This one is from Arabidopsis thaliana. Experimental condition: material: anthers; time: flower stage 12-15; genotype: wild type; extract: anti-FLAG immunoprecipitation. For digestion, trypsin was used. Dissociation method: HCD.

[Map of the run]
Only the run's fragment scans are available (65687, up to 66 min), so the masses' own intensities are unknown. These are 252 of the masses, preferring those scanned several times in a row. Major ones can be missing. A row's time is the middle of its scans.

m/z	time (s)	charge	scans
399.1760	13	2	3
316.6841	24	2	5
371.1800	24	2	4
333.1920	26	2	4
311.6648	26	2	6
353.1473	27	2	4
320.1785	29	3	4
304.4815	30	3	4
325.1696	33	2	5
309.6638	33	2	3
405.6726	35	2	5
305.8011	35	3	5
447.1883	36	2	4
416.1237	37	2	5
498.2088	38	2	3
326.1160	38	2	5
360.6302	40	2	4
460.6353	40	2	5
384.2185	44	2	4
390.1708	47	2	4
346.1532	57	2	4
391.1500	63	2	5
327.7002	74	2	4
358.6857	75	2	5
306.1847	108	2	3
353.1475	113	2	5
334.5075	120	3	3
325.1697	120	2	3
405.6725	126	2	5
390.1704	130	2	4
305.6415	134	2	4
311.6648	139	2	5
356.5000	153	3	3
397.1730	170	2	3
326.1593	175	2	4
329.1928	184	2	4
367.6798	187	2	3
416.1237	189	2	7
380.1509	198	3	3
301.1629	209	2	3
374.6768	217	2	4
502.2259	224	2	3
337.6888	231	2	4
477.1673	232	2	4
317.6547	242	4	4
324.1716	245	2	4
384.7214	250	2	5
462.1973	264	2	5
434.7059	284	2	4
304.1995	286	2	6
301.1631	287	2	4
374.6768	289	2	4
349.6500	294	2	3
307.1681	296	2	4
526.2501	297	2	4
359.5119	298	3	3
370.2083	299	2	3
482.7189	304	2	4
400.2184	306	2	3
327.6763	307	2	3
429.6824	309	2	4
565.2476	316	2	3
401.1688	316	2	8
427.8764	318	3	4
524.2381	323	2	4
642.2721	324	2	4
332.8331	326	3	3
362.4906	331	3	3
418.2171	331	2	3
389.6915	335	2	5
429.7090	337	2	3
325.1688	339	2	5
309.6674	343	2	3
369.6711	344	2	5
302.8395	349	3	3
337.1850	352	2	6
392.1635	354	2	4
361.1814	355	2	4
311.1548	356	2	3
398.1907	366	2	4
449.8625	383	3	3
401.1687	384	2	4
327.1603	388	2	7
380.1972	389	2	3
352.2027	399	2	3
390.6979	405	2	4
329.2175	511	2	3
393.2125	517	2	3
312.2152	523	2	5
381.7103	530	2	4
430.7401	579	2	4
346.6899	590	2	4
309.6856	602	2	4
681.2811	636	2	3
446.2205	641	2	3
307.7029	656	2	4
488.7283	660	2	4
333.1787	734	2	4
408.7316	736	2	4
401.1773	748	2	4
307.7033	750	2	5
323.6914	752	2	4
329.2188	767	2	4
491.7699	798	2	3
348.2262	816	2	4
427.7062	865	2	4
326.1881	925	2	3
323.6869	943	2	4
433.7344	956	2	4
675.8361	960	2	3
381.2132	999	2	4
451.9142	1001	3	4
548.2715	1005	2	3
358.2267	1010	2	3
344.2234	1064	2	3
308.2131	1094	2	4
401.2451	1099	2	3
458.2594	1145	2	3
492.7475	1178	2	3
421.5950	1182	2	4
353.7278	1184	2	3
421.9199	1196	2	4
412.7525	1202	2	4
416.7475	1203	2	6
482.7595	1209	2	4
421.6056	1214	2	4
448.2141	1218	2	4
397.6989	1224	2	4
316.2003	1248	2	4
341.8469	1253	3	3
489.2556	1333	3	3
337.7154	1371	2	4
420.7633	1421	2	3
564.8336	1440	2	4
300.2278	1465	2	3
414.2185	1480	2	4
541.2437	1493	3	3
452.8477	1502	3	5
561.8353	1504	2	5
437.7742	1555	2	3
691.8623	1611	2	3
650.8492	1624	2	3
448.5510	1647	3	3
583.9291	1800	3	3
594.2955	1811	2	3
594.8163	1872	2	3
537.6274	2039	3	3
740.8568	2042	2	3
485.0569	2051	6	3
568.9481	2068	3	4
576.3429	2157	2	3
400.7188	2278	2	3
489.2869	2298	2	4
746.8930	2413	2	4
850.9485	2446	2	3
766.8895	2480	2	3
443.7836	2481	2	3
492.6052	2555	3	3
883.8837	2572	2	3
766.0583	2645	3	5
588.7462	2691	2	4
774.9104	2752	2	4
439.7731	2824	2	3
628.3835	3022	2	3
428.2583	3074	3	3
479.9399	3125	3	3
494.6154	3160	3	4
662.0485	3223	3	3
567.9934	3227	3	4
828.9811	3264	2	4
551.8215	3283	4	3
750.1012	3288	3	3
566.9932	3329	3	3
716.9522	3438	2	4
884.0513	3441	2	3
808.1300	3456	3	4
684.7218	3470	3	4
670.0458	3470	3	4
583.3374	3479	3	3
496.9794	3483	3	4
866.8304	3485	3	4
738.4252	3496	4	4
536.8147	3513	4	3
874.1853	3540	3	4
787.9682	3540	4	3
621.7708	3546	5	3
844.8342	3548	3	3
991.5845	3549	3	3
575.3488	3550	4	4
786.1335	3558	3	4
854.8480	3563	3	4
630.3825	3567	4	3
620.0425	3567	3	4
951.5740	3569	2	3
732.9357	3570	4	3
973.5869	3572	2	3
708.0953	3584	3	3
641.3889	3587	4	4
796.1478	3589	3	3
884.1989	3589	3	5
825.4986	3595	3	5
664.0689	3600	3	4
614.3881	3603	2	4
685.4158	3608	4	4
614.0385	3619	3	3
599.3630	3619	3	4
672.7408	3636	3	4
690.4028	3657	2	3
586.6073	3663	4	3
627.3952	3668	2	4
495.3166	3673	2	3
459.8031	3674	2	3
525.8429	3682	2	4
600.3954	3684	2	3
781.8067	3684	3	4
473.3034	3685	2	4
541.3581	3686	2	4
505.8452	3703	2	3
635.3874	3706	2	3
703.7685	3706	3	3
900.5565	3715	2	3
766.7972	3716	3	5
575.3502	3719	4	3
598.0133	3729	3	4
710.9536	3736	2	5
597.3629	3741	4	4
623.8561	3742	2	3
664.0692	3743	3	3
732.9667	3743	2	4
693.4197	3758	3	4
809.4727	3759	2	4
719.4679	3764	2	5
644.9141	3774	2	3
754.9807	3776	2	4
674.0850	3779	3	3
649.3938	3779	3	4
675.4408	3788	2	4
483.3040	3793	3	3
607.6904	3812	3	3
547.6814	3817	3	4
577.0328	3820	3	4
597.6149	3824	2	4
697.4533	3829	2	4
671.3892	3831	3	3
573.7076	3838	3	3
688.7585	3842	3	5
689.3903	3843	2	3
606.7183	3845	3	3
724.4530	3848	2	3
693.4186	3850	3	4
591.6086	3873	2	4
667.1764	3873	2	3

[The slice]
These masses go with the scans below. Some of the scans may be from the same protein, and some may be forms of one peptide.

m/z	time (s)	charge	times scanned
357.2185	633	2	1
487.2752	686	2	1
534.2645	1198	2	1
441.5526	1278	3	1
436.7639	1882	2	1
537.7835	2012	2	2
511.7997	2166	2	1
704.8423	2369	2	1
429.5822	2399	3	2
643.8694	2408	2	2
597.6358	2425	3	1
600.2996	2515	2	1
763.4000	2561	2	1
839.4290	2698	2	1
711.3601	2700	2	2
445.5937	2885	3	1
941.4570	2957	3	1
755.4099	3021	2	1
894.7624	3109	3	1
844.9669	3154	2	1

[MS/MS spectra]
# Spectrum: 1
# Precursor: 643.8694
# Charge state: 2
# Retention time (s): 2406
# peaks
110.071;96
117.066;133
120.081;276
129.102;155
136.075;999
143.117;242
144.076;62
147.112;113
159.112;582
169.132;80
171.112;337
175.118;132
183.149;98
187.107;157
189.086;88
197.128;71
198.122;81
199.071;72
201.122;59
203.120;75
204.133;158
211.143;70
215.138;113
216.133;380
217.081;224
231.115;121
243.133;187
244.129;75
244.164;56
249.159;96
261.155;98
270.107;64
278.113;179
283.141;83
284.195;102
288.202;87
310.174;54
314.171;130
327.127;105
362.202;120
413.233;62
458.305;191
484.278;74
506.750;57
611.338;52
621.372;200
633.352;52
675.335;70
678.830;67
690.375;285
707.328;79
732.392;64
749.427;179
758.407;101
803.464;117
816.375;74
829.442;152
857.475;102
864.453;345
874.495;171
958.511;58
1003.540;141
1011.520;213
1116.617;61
Putative peptide: AVIEALGSALTNK - confident, 99%
Matched peaks:
m/z 147.112: y1
m/z 261.155: y2
m/z 362.202: y3
m/z 633.352: y6
m/z 690.375: y7
m/z 803.464: y8
m/z 874.495: y9
m/z 1003.540: y10
m/z 1116.617: y11
m/z 171.112: b2
m/z 284.195: b3
m/z 413.233: b4
m/z 484.278: b5
m/z 129.102: y1-H2O
m/z 244.129: y2-NH3
m/z 857.475: y9-NH3
m/z 143.117: a2
m/z 314.171: int IEA

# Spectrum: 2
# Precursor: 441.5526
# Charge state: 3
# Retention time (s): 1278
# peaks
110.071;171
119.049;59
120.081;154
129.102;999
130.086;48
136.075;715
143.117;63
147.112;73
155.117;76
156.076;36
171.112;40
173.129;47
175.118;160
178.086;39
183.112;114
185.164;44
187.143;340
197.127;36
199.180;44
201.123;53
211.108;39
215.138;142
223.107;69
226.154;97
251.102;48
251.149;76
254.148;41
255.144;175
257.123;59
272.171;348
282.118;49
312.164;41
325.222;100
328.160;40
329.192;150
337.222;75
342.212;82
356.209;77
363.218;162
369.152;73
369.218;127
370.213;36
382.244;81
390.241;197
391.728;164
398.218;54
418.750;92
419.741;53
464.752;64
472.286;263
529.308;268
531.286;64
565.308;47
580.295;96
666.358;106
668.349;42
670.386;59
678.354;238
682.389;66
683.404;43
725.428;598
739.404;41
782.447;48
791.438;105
Putative peptide: YSGSHIFLNER - confident, 99%
Matched peaks:
m/z 175.118: y1
m/z 531.286: y4
m/z 678.354: y5
m/z 791.438: y6
m/z 464.752: y7++
m/z 580.295: y10++
m/z 251.102: b2
m/z 223.107: a2
m/z 282.118: int GSH
m/z 369.152: int SGSH
m/z 398.218: int HIF
m/z 110.071: imm H
m/z 120.081: imm F
m/z 136.075: imm Y

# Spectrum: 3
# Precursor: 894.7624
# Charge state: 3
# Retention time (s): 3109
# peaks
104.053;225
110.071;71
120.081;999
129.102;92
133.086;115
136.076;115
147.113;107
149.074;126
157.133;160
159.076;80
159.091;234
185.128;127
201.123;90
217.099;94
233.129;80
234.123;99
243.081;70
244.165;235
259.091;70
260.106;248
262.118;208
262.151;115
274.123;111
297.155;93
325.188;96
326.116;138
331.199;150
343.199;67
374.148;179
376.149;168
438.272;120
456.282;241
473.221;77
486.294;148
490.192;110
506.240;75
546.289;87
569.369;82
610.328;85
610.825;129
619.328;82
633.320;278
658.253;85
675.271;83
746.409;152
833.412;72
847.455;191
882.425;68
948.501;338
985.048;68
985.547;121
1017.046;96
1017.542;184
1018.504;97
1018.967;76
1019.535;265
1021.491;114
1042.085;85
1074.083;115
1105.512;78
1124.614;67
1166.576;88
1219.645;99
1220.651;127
Putative peptide: GGAPYDNPTATDIENFATTLSNTSPK - probable, 90%
Matched peaks:
m/z 147.113: y1
m/z 244.165: y2
m/z 331.199: y3
m/z 546.289: y5
m/z 633.320: y6
m/z 746.409: y7
m/z 847.455: y8
m/z 948.501: y9
m/z 1019.535: y10
m/z 675.271: b7
m/z 129.102: y1-H2O
m/z 658.253: b7-NH3
m/z 376.149: int PYD
m/z 490.192: int PYDN
m/z 120.081: imm F
m/z 136.076: imm Y

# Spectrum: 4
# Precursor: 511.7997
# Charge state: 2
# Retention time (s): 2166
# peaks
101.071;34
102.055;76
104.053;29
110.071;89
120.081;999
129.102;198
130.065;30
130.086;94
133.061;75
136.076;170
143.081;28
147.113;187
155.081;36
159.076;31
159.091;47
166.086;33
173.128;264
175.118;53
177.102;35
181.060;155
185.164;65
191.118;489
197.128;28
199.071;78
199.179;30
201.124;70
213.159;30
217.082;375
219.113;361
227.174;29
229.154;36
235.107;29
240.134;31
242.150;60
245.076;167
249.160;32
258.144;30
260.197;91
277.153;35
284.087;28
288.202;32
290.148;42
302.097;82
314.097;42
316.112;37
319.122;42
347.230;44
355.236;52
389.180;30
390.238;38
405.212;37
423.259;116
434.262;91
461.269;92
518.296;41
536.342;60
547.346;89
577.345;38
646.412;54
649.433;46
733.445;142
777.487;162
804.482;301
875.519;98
Putative peptide: FAASVLSSIK - confident, 99%
Matched peaks:
m/z 147.113: y1
m/z 260.197: y2
m/z 347.230: y3
m/z 434.262: y4
m/z 547.346: y5
m/z 646.412: y6
m/z 733.445: y7
m/z 804.482: y8
m/z 875.519: y9
m/z 219.113: b2
m/z 290.148: b3
m/z 129.102: y1-H2O
m/z 130.086: y1-NH3
m/z 191.118: a2
m/z 143.081: int AA
m/z 159.076: int AS
m/z 173.128: int LS-CO
m/z 185.164: int VL-CO
m/z 201.124: int LS
m/z 213.159: int VL
m/z 240.134: int ASV-H2O
m/z 258.144: int ASV
m/z 120.081: imm F

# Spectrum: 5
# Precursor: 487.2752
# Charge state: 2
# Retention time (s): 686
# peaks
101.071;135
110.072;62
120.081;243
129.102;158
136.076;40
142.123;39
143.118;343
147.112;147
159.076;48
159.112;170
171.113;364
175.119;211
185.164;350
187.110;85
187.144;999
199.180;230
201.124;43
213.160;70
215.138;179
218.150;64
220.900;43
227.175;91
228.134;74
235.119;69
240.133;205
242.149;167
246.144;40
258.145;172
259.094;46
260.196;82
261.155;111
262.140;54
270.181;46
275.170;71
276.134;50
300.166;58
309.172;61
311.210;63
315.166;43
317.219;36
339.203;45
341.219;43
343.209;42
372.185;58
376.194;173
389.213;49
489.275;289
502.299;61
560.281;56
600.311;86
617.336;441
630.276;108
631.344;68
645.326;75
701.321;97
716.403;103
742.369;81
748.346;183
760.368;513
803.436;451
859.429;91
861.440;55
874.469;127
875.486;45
Putative peptide: VASVQISNR - confident, 99%
Matched peaks:
m/z 175.119: y1
m/z 376.194: y3
m/z 489.275: y4
m/z 617.336: y5
m/z 309.172: y5++
m/z 716.403: y6
m/z 803.436: y7
m/z 874.469: y8
m/z 171.113: b2
m/z 258.145: b3
m/z 600.311: y5-NH3
m/z 300.166: y5-H2O++
m/z 240.133: b3-H2O
m/z 339.203: b4-H2O
m/z 143.118: a2
m/z 315.166: int SVQ
m/z 341.219: int VQI
m/z 101.071: imm Q

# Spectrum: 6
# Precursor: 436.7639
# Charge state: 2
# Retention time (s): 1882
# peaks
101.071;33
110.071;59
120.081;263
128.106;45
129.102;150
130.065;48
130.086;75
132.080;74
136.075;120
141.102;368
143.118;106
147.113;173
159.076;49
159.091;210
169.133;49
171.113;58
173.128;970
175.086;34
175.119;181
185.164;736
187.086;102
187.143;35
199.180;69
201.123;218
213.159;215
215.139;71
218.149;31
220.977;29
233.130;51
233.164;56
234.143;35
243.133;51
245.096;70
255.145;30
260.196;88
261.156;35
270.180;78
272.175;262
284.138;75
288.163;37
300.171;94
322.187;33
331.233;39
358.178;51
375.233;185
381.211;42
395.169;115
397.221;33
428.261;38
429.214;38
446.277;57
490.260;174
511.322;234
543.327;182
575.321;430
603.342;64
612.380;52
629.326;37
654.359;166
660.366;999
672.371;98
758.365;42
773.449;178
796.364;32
Putative peptide: VLGIDSLR - confident, 99%
Matched peaks:
m/z 175.119: y1
m/z 375.233: y3
m/z 490.260: y4
m/z 603.342: y5
m/z 660.366: y6
m/z 773.449: y7
m/z 213.159: b2
m/z 270.180: b3
m/z 185.164: a2

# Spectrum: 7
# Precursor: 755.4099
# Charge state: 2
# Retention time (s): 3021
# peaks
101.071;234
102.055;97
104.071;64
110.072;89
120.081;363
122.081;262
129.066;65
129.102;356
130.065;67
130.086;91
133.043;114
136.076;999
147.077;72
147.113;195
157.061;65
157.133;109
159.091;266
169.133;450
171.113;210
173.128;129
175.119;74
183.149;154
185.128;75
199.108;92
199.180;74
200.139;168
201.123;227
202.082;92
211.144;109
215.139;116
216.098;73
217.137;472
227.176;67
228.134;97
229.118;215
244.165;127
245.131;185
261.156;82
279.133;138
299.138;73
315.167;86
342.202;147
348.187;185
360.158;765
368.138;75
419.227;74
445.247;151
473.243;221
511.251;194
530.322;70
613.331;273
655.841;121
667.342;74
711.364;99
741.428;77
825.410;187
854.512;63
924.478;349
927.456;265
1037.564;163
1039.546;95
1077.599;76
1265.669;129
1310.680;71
Putative peptide: LMDLIVNSLYSNK - probable, 90%
Matched peaks:
m/z 147.113: y1
m/z 261.156: y2
m/z 348.187: y3
m/z 511.251: y4
m/z 711.364: y6
m/z 825.410: y7
m/z 924.478: y8
m/z 1037.564: y9
m/z 1265.669: y11
m/z 245.131: b2
m/z 360.158: b3
m/z 473.243: b4
m/z 129.102: y1-H2O
m/z 130.086: y1-NH3
m/z 217.137: a2
m/z 445.247: a4
m/z 315.167: int NSL
m/z 342.202: int DLI
m/z 136.076: imm Y

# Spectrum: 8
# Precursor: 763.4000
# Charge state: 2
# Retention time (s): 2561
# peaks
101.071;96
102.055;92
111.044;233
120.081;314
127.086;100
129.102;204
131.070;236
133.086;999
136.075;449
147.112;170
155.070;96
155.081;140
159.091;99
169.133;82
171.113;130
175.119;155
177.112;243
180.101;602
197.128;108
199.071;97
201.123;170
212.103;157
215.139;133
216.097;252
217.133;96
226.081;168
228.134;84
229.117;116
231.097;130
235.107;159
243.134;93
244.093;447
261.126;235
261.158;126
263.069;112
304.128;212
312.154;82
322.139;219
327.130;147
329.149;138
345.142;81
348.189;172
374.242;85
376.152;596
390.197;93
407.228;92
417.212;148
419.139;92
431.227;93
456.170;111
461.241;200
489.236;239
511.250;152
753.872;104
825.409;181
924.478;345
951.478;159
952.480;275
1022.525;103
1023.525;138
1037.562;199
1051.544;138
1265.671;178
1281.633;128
Compared with scan 7, the neutral mass is about 15.98 Da heavier. Shared peaks include that scan's y1, y2, y3, y4, y7, y8, y9 and y11.
Putative peptide: LM(ox)DLIVNSLYSNK - confident, 99%
Matched peaks:
m/z 147.112: y1
m/z 261.158: y2
m/z 348.189: y3
m/z 511.250: y4
m/z 825.409: y7
m/z 924.478: y8
m/z 1037.562: y9
m/z 1265.671: y11
m/z 261.126: b2
m/z 376.152: b3
m/z 489.236: b4
m/z 129.102: y1-H2O
m/z 197.128: b2-CH4SO
m/z 312.154: b3-CH4SO
m/z 461.241: a4
m/z 136.075: imm Y

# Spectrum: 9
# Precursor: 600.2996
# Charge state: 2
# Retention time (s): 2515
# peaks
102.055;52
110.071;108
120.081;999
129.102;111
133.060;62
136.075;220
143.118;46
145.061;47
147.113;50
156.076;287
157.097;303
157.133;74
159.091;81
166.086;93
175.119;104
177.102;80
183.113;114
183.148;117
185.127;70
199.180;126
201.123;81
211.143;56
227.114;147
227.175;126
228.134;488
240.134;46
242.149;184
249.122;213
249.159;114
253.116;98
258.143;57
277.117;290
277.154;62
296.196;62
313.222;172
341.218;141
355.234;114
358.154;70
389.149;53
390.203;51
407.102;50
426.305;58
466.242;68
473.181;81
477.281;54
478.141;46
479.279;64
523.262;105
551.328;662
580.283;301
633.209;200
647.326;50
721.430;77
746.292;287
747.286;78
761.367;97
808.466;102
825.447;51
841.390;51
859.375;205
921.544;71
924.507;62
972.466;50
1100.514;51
Putative peptide: VGALLLC(cam)DMAH - confident, 99%
Matched peaks:
m/z 156.076: y1
m/z 227.114: y2
m/z 358.154: y3
m/z 473.181: y4
m/z 633.209: y5
m/z 746.292: y6
m/z 859.375: y7
m/z 972.466: y8
m/z 1100.514: y10
m/z 157.097: b2
m/z 228.134: b3
m/z 341.218: b4
m/z 129.102: a2
m/z 313.222: a4
m/z 242.149: int GAL
m/z 355.234: int GALL
m/z 389.149: int LC(cam)D
m/z 407.102: int C(cam)DM
m/z 478.141: int C(cam)DMA
m/z 110.071: imm H

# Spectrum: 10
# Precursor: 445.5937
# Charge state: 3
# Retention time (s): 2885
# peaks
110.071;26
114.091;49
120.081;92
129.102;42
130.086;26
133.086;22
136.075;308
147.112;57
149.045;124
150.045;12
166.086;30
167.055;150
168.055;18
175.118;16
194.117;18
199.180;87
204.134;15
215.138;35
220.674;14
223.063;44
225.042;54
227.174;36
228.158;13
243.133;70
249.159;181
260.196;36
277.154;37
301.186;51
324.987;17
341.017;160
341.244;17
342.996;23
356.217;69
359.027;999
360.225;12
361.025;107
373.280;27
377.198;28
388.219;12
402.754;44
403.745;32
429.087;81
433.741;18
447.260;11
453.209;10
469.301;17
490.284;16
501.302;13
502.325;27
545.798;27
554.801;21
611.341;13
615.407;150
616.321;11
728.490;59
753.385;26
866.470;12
Putative peptide: LLELLHDLSPGK - confident, 99%
Matched peaks:
m/z 147.112: y1
m/z 204.134: y2
m/z 301.186: y3
m/z 388.219: y4
m/z 501.302: y5
m/z 753.385: y7
m/z 377.198: y7++
m/z 866.470: y8
m/z 433.741: y8++
m/z 490.284: y9++
m/z 554.801: y10++
m/z 611.341: y11++
m/z 227.174: b2
m/z 356.217: b3
m/z 469.301: b4
m/z 360.225: b6++
m/z 129.102: y1-H2O
m/z 130.086: y1-NH3
m/z 545.798: y10-H2O++
m/z 199.180: a2
m/z 110.071: imm H

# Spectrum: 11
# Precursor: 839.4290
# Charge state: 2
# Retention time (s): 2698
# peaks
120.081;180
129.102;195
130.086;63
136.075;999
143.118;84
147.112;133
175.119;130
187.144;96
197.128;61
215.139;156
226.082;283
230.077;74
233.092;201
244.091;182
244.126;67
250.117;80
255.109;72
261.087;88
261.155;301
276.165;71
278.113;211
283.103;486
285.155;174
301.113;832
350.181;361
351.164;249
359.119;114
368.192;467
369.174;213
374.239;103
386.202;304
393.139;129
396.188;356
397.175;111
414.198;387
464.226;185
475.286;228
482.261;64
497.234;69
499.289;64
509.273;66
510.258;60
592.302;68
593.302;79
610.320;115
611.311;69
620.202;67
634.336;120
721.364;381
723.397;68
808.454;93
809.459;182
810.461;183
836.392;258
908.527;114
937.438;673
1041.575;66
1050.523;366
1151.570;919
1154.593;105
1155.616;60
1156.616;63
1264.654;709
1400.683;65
Putative peptide: ENGIITLTDSGIGMTR - confident, 99%
Matched peaks:
m/z 175.119: y1
m/z 276.165: y2
m/z 464.226: y4
m/z 634.336: y6
m/z 721.364: y7
m/z 836.392: y8
m/z 937.438: y9
m/z 1050.523: y10
m/z 1151.570: y11
m/z 1264.654: y12
m/z 244.091: b2
m/z 301.113: b3
m/z 414.198: b4
m/z 226.082: b2-H2O
m/z 283.103: b3-H2O
m/z 396.188: b4-H2O
m/z 397.175: b4-NH3
m/z 509.273: b5-H2O
m/z 510.258: b5-NH3
m/z 610.320: b6-H2O
m/z 723.397: b7-H2O
m/z 386.202: a4
m/z 187.144: int IT-CO
m/z 197.128: int IT-H2O
m/z 215.139: int IT
m/z 285.155: int NGI

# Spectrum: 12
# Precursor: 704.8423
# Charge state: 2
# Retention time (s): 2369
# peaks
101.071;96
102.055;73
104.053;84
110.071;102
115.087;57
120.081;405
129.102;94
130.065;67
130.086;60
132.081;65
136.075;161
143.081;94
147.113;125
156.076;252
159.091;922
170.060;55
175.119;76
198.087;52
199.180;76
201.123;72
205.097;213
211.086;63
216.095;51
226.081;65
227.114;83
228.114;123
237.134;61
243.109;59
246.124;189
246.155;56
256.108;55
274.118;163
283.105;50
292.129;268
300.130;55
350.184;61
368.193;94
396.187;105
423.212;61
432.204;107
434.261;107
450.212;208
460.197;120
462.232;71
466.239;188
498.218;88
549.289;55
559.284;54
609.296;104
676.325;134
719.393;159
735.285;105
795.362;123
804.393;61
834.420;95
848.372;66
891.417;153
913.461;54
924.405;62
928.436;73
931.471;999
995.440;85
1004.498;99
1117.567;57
Putative peptide: FGSWPDGLDSTVK - confident, 99%
Matched peaks:
m/z 147.113: y1
m/z 434.261: y4
m/z 549.289: y5
m/z 719.393: y7
m/z 834.420: y8
m/z 931.471: y9
m/z 466.239: y9++
m/z 559.284: y10++
m/z 205.097: b2
m/z 292.129: b3
m/z 129.102: y1-H2O
m/z 130.086: y1-NH3
m/z 913.461: y9-H2O
m/z 274.118: b3-H2O
m/z 460.197: b4-H2O
m/z 201.123: int TV
m/z 498.218: int PDGLD
m/z 120.081: imm F
m/z 159.091: imm W

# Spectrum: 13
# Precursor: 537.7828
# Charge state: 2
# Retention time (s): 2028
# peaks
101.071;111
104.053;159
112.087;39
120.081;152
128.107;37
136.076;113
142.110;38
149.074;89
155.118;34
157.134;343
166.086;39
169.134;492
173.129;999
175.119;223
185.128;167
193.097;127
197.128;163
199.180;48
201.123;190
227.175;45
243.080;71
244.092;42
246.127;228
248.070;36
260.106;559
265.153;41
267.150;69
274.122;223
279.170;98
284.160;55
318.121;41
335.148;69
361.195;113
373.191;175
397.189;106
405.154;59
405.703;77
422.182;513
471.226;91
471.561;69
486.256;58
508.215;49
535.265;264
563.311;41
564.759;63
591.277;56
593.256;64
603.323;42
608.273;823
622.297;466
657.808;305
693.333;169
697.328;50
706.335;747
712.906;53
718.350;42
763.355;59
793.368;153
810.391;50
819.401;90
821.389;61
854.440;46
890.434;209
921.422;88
Putative peptide: ALATDEWLR - probable, 90%
Matched peaks:
m/z 175.119: y1
m/z 603.323: y4
m/z 718.350: y5
m/z 819.401: y6
m/z 890.434: y7
m/z 185.128: b2
m/z 157.134: a2
m/z 112.087: imm R-NH3

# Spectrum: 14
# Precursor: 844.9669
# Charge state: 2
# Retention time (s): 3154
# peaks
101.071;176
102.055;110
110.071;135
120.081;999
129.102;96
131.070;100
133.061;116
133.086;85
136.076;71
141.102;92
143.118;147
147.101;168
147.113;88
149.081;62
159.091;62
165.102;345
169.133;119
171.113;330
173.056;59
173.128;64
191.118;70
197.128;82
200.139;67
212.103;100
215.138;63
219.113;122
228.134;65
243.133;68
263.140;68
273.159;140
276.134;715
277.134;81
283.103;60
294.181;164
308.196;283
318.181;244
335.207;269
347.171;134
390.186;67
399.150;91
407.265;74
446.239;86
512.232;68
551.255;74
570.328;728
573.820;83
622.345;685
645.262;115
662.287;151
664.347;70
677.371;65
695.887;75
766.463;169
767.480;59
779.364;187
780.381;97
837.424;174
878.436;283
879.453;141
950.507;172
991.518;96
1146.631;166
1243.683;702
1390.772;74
Putative peptide: VAFQPPVLGWQTAFK - probable, 90%
Matched peaks:
m/z 147.113: y1
m/z 294.181: y2
m/z 837.424: y7
m/z 950.507: y8
m/z 1146.631: y10
m/z 573.820: y10++
m/z 1243.683: y11
m/z 622.345: y11++
m/z 171.113: b2
m/z 318.181: b3
m/z 446.239: b4
m/z 129.102: y1-H2O
m/z 677.371: y12-H2O++
m/z 143.118: a2
m/z 347.171: int AFQ
m/z 407.265: int PPVL
m/z 101.071: imm Q
m/z 120.081: imm F
m/z 159.091: imm W

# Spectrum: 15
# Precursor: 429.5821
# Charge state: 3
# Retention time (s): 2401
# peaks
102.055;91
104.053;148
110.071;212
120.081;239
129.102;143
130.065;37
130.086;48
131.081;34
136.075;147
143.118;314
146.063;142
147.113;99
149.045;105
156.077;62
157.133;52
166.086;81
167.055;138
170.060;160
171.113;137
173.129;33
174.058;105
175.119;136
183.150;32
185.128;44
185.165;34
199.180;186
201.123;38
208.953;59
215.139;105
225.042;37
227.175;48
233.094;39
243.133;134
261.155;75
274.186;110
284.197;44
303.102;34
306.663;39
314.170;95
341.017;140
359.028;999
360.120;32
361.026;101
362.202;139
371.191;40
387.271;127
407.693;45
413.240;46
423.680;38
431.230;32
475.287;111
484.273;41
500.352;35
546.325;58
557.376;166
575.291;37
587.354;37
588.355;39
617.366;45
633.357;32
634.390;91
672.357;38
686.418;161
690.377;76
The same neutral mass as scan 1, at another charge and at about the same time. The peaks in common include that scan's b3, b4, b5, y1, y2, y3, y6 and y7.
Putative peptide: AVIEALGSALTNK - confident, 99%
Matched peaks:
m/z 147.113: y1
m/z 261.155: y2
m/z 131.081: y2++
m/z 362.202: y3
m/z 475.287: y4
m/z 546.325: y5
m/z 633.357: y6
m/z 690.377: y7
m/z 171.113: b2
m/z 284.197: b3
m/z 413.240: b4
m/z 484.273: b5
m/z 129.102: y1-H2O
m/z 130.086: y1-NH3
m/z 143.118: a2
m/z 102.055: imm E

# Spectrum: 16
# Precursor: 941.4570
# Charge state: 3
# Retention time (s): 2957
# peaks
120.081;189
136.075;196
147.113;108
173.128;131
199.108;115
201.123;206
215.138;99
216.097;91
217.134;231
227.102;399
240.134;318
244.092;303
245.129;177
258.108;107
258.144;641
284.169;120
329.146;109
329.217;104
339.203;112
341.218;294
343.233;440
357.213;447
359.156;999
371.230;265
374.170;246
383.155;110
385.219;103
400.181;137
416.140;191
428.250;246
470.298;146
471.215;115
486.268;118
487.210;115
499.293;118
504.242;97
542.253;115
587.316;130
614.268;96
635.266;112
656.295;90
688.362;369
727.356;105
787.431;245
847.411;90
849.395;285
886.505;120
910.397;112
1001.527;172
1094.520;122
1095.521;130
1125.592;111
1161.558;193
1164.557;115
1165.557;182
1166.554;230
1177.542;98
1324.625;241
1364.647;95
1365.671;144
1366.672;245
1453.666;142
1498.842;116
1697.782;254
Putative peptide: ISGLVAAQEAANPFEYC(cam)DVVTTTTHK - confident, 99%
Matched peaks:
m/z 147.113: y1
m/z 284.169: y2
m/z 385.219: y3
m/z 486.268: y4
m/z 587.316: y5
m/z 688.362: y6
m/z 787.431: y7
m/z 886.505: y8
m/z 1001.527: y9
m/z 1161.558: y10
m/z 1324.625: y11
m/z 1453.666: y12
m/z 1697.782: y14
m/z 849.395: y14++
m/z 201.123: b2
m/z 258.144: b3
m/z 371.230: b4
m/z 470.298: b5
m/z 1125.592: b12
m/z 240.134: b3-H2O
m/z 173.128: a2
m/z 343.233: a4
m/z 329.146: int AQE
m/z 341.218: int GLVA
m/z 357.213: int SGLV
m/z 374.170: int PFE
m/z 400.181: int AAQE
m/z 120.081: imm F
m/z 136.075: imm Y

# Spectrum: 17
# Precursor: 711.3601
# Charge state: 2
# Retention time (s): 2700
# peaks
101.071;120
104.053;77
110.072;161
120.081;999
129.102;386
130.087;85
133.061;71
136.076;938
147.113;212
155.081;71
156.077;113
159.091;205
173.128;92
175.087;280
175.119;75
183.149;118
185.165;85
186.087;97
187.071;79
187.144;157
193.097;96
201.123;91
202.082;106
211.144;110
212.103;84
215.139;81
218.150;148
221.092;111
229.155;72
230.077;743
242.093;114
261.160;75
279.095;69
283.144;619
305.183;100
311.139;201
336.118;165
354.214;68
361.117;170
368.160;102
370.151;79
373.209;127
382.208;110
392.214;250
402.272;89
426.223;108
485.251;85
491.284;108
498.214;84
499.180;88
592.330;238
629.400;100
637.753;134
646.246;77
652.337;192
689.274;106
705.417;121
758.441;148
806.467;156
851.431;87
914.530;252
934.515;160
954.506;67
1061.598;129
Putative peptide: DNMFGVEGGIALAK - confident, 99%
Matched peaks:
m/z 147.113: y1
m/z 218.150: y2
m/z 402.272: y4
m/z 629.400: y7
m/z 758.441: y8
m/z 914.530: y10
m/z 1061.598: y11
m/z 230.077: b2
m/z 361.117: b3
m/z 129.102: y1-H2O
m/z 130.087: y1-NH3
m/z 201.123: y2-NH3
m/z 202.082: a2
m/z 104.053: imm M
m/z 120.081: imm F

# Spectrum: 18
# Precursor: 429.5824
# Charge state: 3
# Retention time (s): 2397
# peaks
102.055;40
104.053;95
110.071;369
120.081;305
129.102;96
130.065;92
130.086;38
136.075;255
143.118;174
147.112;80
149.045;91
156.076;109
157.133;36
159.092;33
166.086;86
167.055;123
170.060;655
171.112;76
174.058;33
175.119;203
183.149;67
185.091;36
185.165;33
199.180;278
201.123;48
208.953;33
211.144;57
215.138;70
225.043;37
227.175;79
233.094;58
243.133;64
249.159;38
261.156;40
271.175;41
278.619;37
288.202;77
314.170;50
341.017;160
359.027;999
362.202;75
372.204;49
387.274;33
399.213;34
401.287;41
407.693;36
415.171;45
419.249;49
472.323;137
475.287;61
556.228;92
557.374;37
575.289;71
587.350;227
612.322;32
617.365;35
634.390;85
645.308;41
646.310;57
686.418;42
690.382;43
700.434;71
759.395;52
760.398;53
The same precursor as scan 15 and at about the same time. Recurring here: scan 15's b2, y1, y2, y3, y4 and y7.
Putative peptide: AVIEALGSALTNK - probable, 85%
Matched peaks:
m/z 147.112: y1
m/z 261.156: y2
m/z 362.202: y3
m/z 475.287: y4
m/z 690.382: y7
m/z 171.112: b2
m/z 129.102: y1-H2O
m/z 130.086: y1-NH3
m/z 143.118: a2
m/z 102.055: imm E

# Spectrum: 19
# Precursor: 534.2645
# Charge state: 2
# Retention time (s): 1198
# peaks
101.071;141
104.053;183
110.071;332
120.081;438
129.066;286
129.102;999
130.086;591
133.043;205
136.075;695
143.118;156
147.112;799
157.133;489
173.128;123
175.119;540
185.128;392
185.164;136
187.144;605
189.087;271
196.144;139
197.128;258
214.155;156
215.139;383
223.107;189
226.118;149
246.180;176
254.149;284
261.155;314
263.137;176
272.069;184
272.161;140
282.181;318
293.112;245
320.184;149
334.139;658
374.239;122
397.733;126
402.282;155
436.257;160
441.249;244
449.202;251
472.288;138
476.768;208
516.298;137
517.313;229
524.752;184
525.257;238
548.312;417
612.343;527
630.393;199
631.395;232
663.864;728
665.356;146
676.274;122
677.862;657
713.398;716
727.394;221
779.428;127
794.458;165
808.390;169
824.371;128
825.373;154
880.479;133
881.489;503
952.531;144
Putative peptide: QC(cam)YELLNK - confident, 99%
Matched peaks:
m/z 147.112: y1
m/z 261.155: y2
m/z 374.239: y3
m/z 779.428: y6
m/z 129.102: y1-H2O
m/z 130.086: y1-NH3
m/z 272.069: b2-NH3
m/z 676.274: b5-H2O
m/z 101.071: a1
m/z 525.257: p-H2O++
m/z 133.043: imm C(cam)
m/z 136.075: imm Y
Further peaks fit a co-eluting peptide: LASYLDKVR (2+, m/z 532.81): y1 175.119, b2 185.128, b3 272.161, y3 402.282, y4 517.313, y5 630.393

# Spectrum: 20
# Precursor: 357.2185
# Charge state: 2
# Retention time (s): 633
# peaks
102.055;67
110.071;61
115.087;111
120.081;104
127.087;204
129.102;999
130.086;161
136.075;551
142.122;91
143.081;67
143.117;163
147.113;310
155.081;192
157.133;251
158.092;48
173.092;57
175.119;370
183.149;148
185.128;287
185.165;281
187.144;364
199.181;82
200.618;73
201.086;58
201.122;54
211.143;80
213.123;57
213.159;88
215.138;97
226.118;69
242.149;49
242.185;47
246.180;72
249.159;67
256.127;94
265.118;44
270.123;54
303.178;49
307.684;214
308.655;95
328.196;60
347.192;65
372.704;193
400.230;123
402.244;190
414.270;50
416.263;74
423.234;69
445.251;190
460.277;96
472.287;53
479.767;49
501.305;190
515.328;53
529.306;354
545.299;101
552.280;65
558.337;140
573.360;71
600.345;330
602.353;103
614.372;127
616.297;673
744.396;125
Putative peptide: IAGPISR - probable, 90%
Matched peaks:
m/z 175.119: y1
m/z 472.287: y4
m/z 529.306: y5
m/z 600.345: y6
m/z 185.128: b2
m/z 242.149: b3
m/z 158.092: y1-NH3
m/z 157.133: a2

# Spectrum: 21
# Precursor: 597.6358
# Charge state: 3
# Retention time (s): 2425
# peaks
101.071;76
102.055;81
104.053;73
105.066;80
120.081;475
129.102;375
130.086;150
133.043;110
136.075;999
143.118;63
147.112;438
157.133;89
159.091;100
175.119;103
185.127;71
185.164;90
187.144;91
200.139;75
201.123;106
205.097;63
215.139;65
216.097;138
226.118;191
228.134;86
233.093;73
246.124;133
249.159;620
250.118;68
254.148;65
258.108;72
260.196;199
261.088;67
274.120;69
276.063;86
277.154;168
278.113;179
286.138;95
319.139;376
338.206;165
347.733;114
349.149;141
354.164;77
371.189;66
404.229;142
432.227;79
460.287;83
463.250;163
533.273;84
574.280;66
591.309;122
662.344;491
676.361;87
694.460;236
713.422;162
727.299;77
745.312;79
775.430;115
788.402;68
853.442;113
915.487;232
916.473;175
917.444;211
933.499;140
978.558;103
Putative peptide: QELVDC(cam)LGTIAQSGTAK - confident, 99%
Matched peaks:
m/z 147.112: y1
m/z 463.250: y5
m/z 591.309: y6
m/z 662.344: y7
m/z 775.430: y8
m/z 933.499: y10
m/z 258.108: b2
m/z 371.189: b3
m/z 745.312: b6
m/z 129.102: y1-H2O
m/z 130.086: y1-NH3
m/z 200.139: y2-H2O
m/z 201.123: y2-NH3
m/z 574.280: y6-NH3
m/z 915.487: y10-H2O
m/z 916.473: y10-NH3
m/z 354.164: b3-NH3
m/z 727.299: b6-H2O
m/z 101.071: a1
m/z 102.055: imm E
m/z 133.043: imm C(cam)

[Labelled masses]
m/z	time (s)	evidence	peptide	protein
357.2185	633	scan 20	IAGPISR	MSG15.3
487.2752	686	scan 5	VASVQISNR	HSP90-6
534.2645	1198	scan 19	QC(cam)YELLNK	At1g78140
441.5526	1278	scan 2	YSGSHIFLNER	At1g78140
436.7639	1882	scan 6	VLGIDSLR	MSG15.3
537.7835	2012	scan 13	ALATDEWLR	NDB2 (or a close relative)
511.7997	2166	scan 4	FAASVLSSIK	RANGAP1
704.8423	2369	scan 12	FGSWPDGLDSTVK	MEC18.18
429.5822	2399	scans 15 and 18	AVIEALGSALTNK	SHM4
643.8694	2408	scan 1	AVIEALGSALTNK	SHM4
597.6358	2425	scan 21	QELVDC(cam)LGTIAQSGTAK	HSP90-6
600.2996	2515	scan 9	VGALLLC(cam)DMAH	SHM4
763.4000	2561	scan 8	LM(ox)DLIVNSLYSNK	HSP90-6
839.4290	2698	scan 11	ENGIITLTDSGIGMTR	HSP90-6
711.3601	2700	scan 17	DNMFGVEGGIALAK	RANGAP1
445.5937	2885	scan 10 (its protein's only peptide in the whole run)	LLELLHDLSPGK	hypothetical protein (A0A178UE06) (rests on one peptide)
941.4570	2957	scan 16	ISGLVAAQEAANPFEYC(cam)DVVTTTTHK	SHM4
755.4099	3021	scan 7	LMDLIVNSLYSNK	HSP90-6
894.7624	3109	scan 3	GGAPYDNPTATDIENFATTLSNTSPK	MSG15.3
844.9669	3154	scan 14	VAFQPPVLGWQTAFK	MSG15.3

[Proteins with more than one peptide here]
- Scans 1, 9, 15, 16 and 18: 3 peptides of Serine hydroxymethyltransferase 4 (SHM4, O23254). These scans cover residues 46-58 and 208-244 of its 471 residues.
- Scans 2 and 19: 2 peptides of Uncharacterized methyltransferase At1g78140, chloroplastic (At1g78140, Q8LBV4). These scans cover residues 221-228 and 314-324 of its 355 residues.
- Scans 3, 6, 14 and 20: 4 peptides of AT5g51950/MSG15_3 (MSG15.3, Q94KD2). These scans cover residues 76-101, 161-175, 418-424 and 535-542 of its 586 residues.
- Scans 4 and 17: 2 peptides of RAN GTPase-activating protein 1 (RANGAP1, Q9LE82). These scans cover residues 166-175 and 330-343 of its 535 residues.
- Scans 5, 7, 8, 11 and 21: 4 peptides of Heat shock protein 90-6, mitochondrial (HSP90-6, F4JFN3). These scans cover residues 106-118, 162-194 and 647-655 of its 799 residues.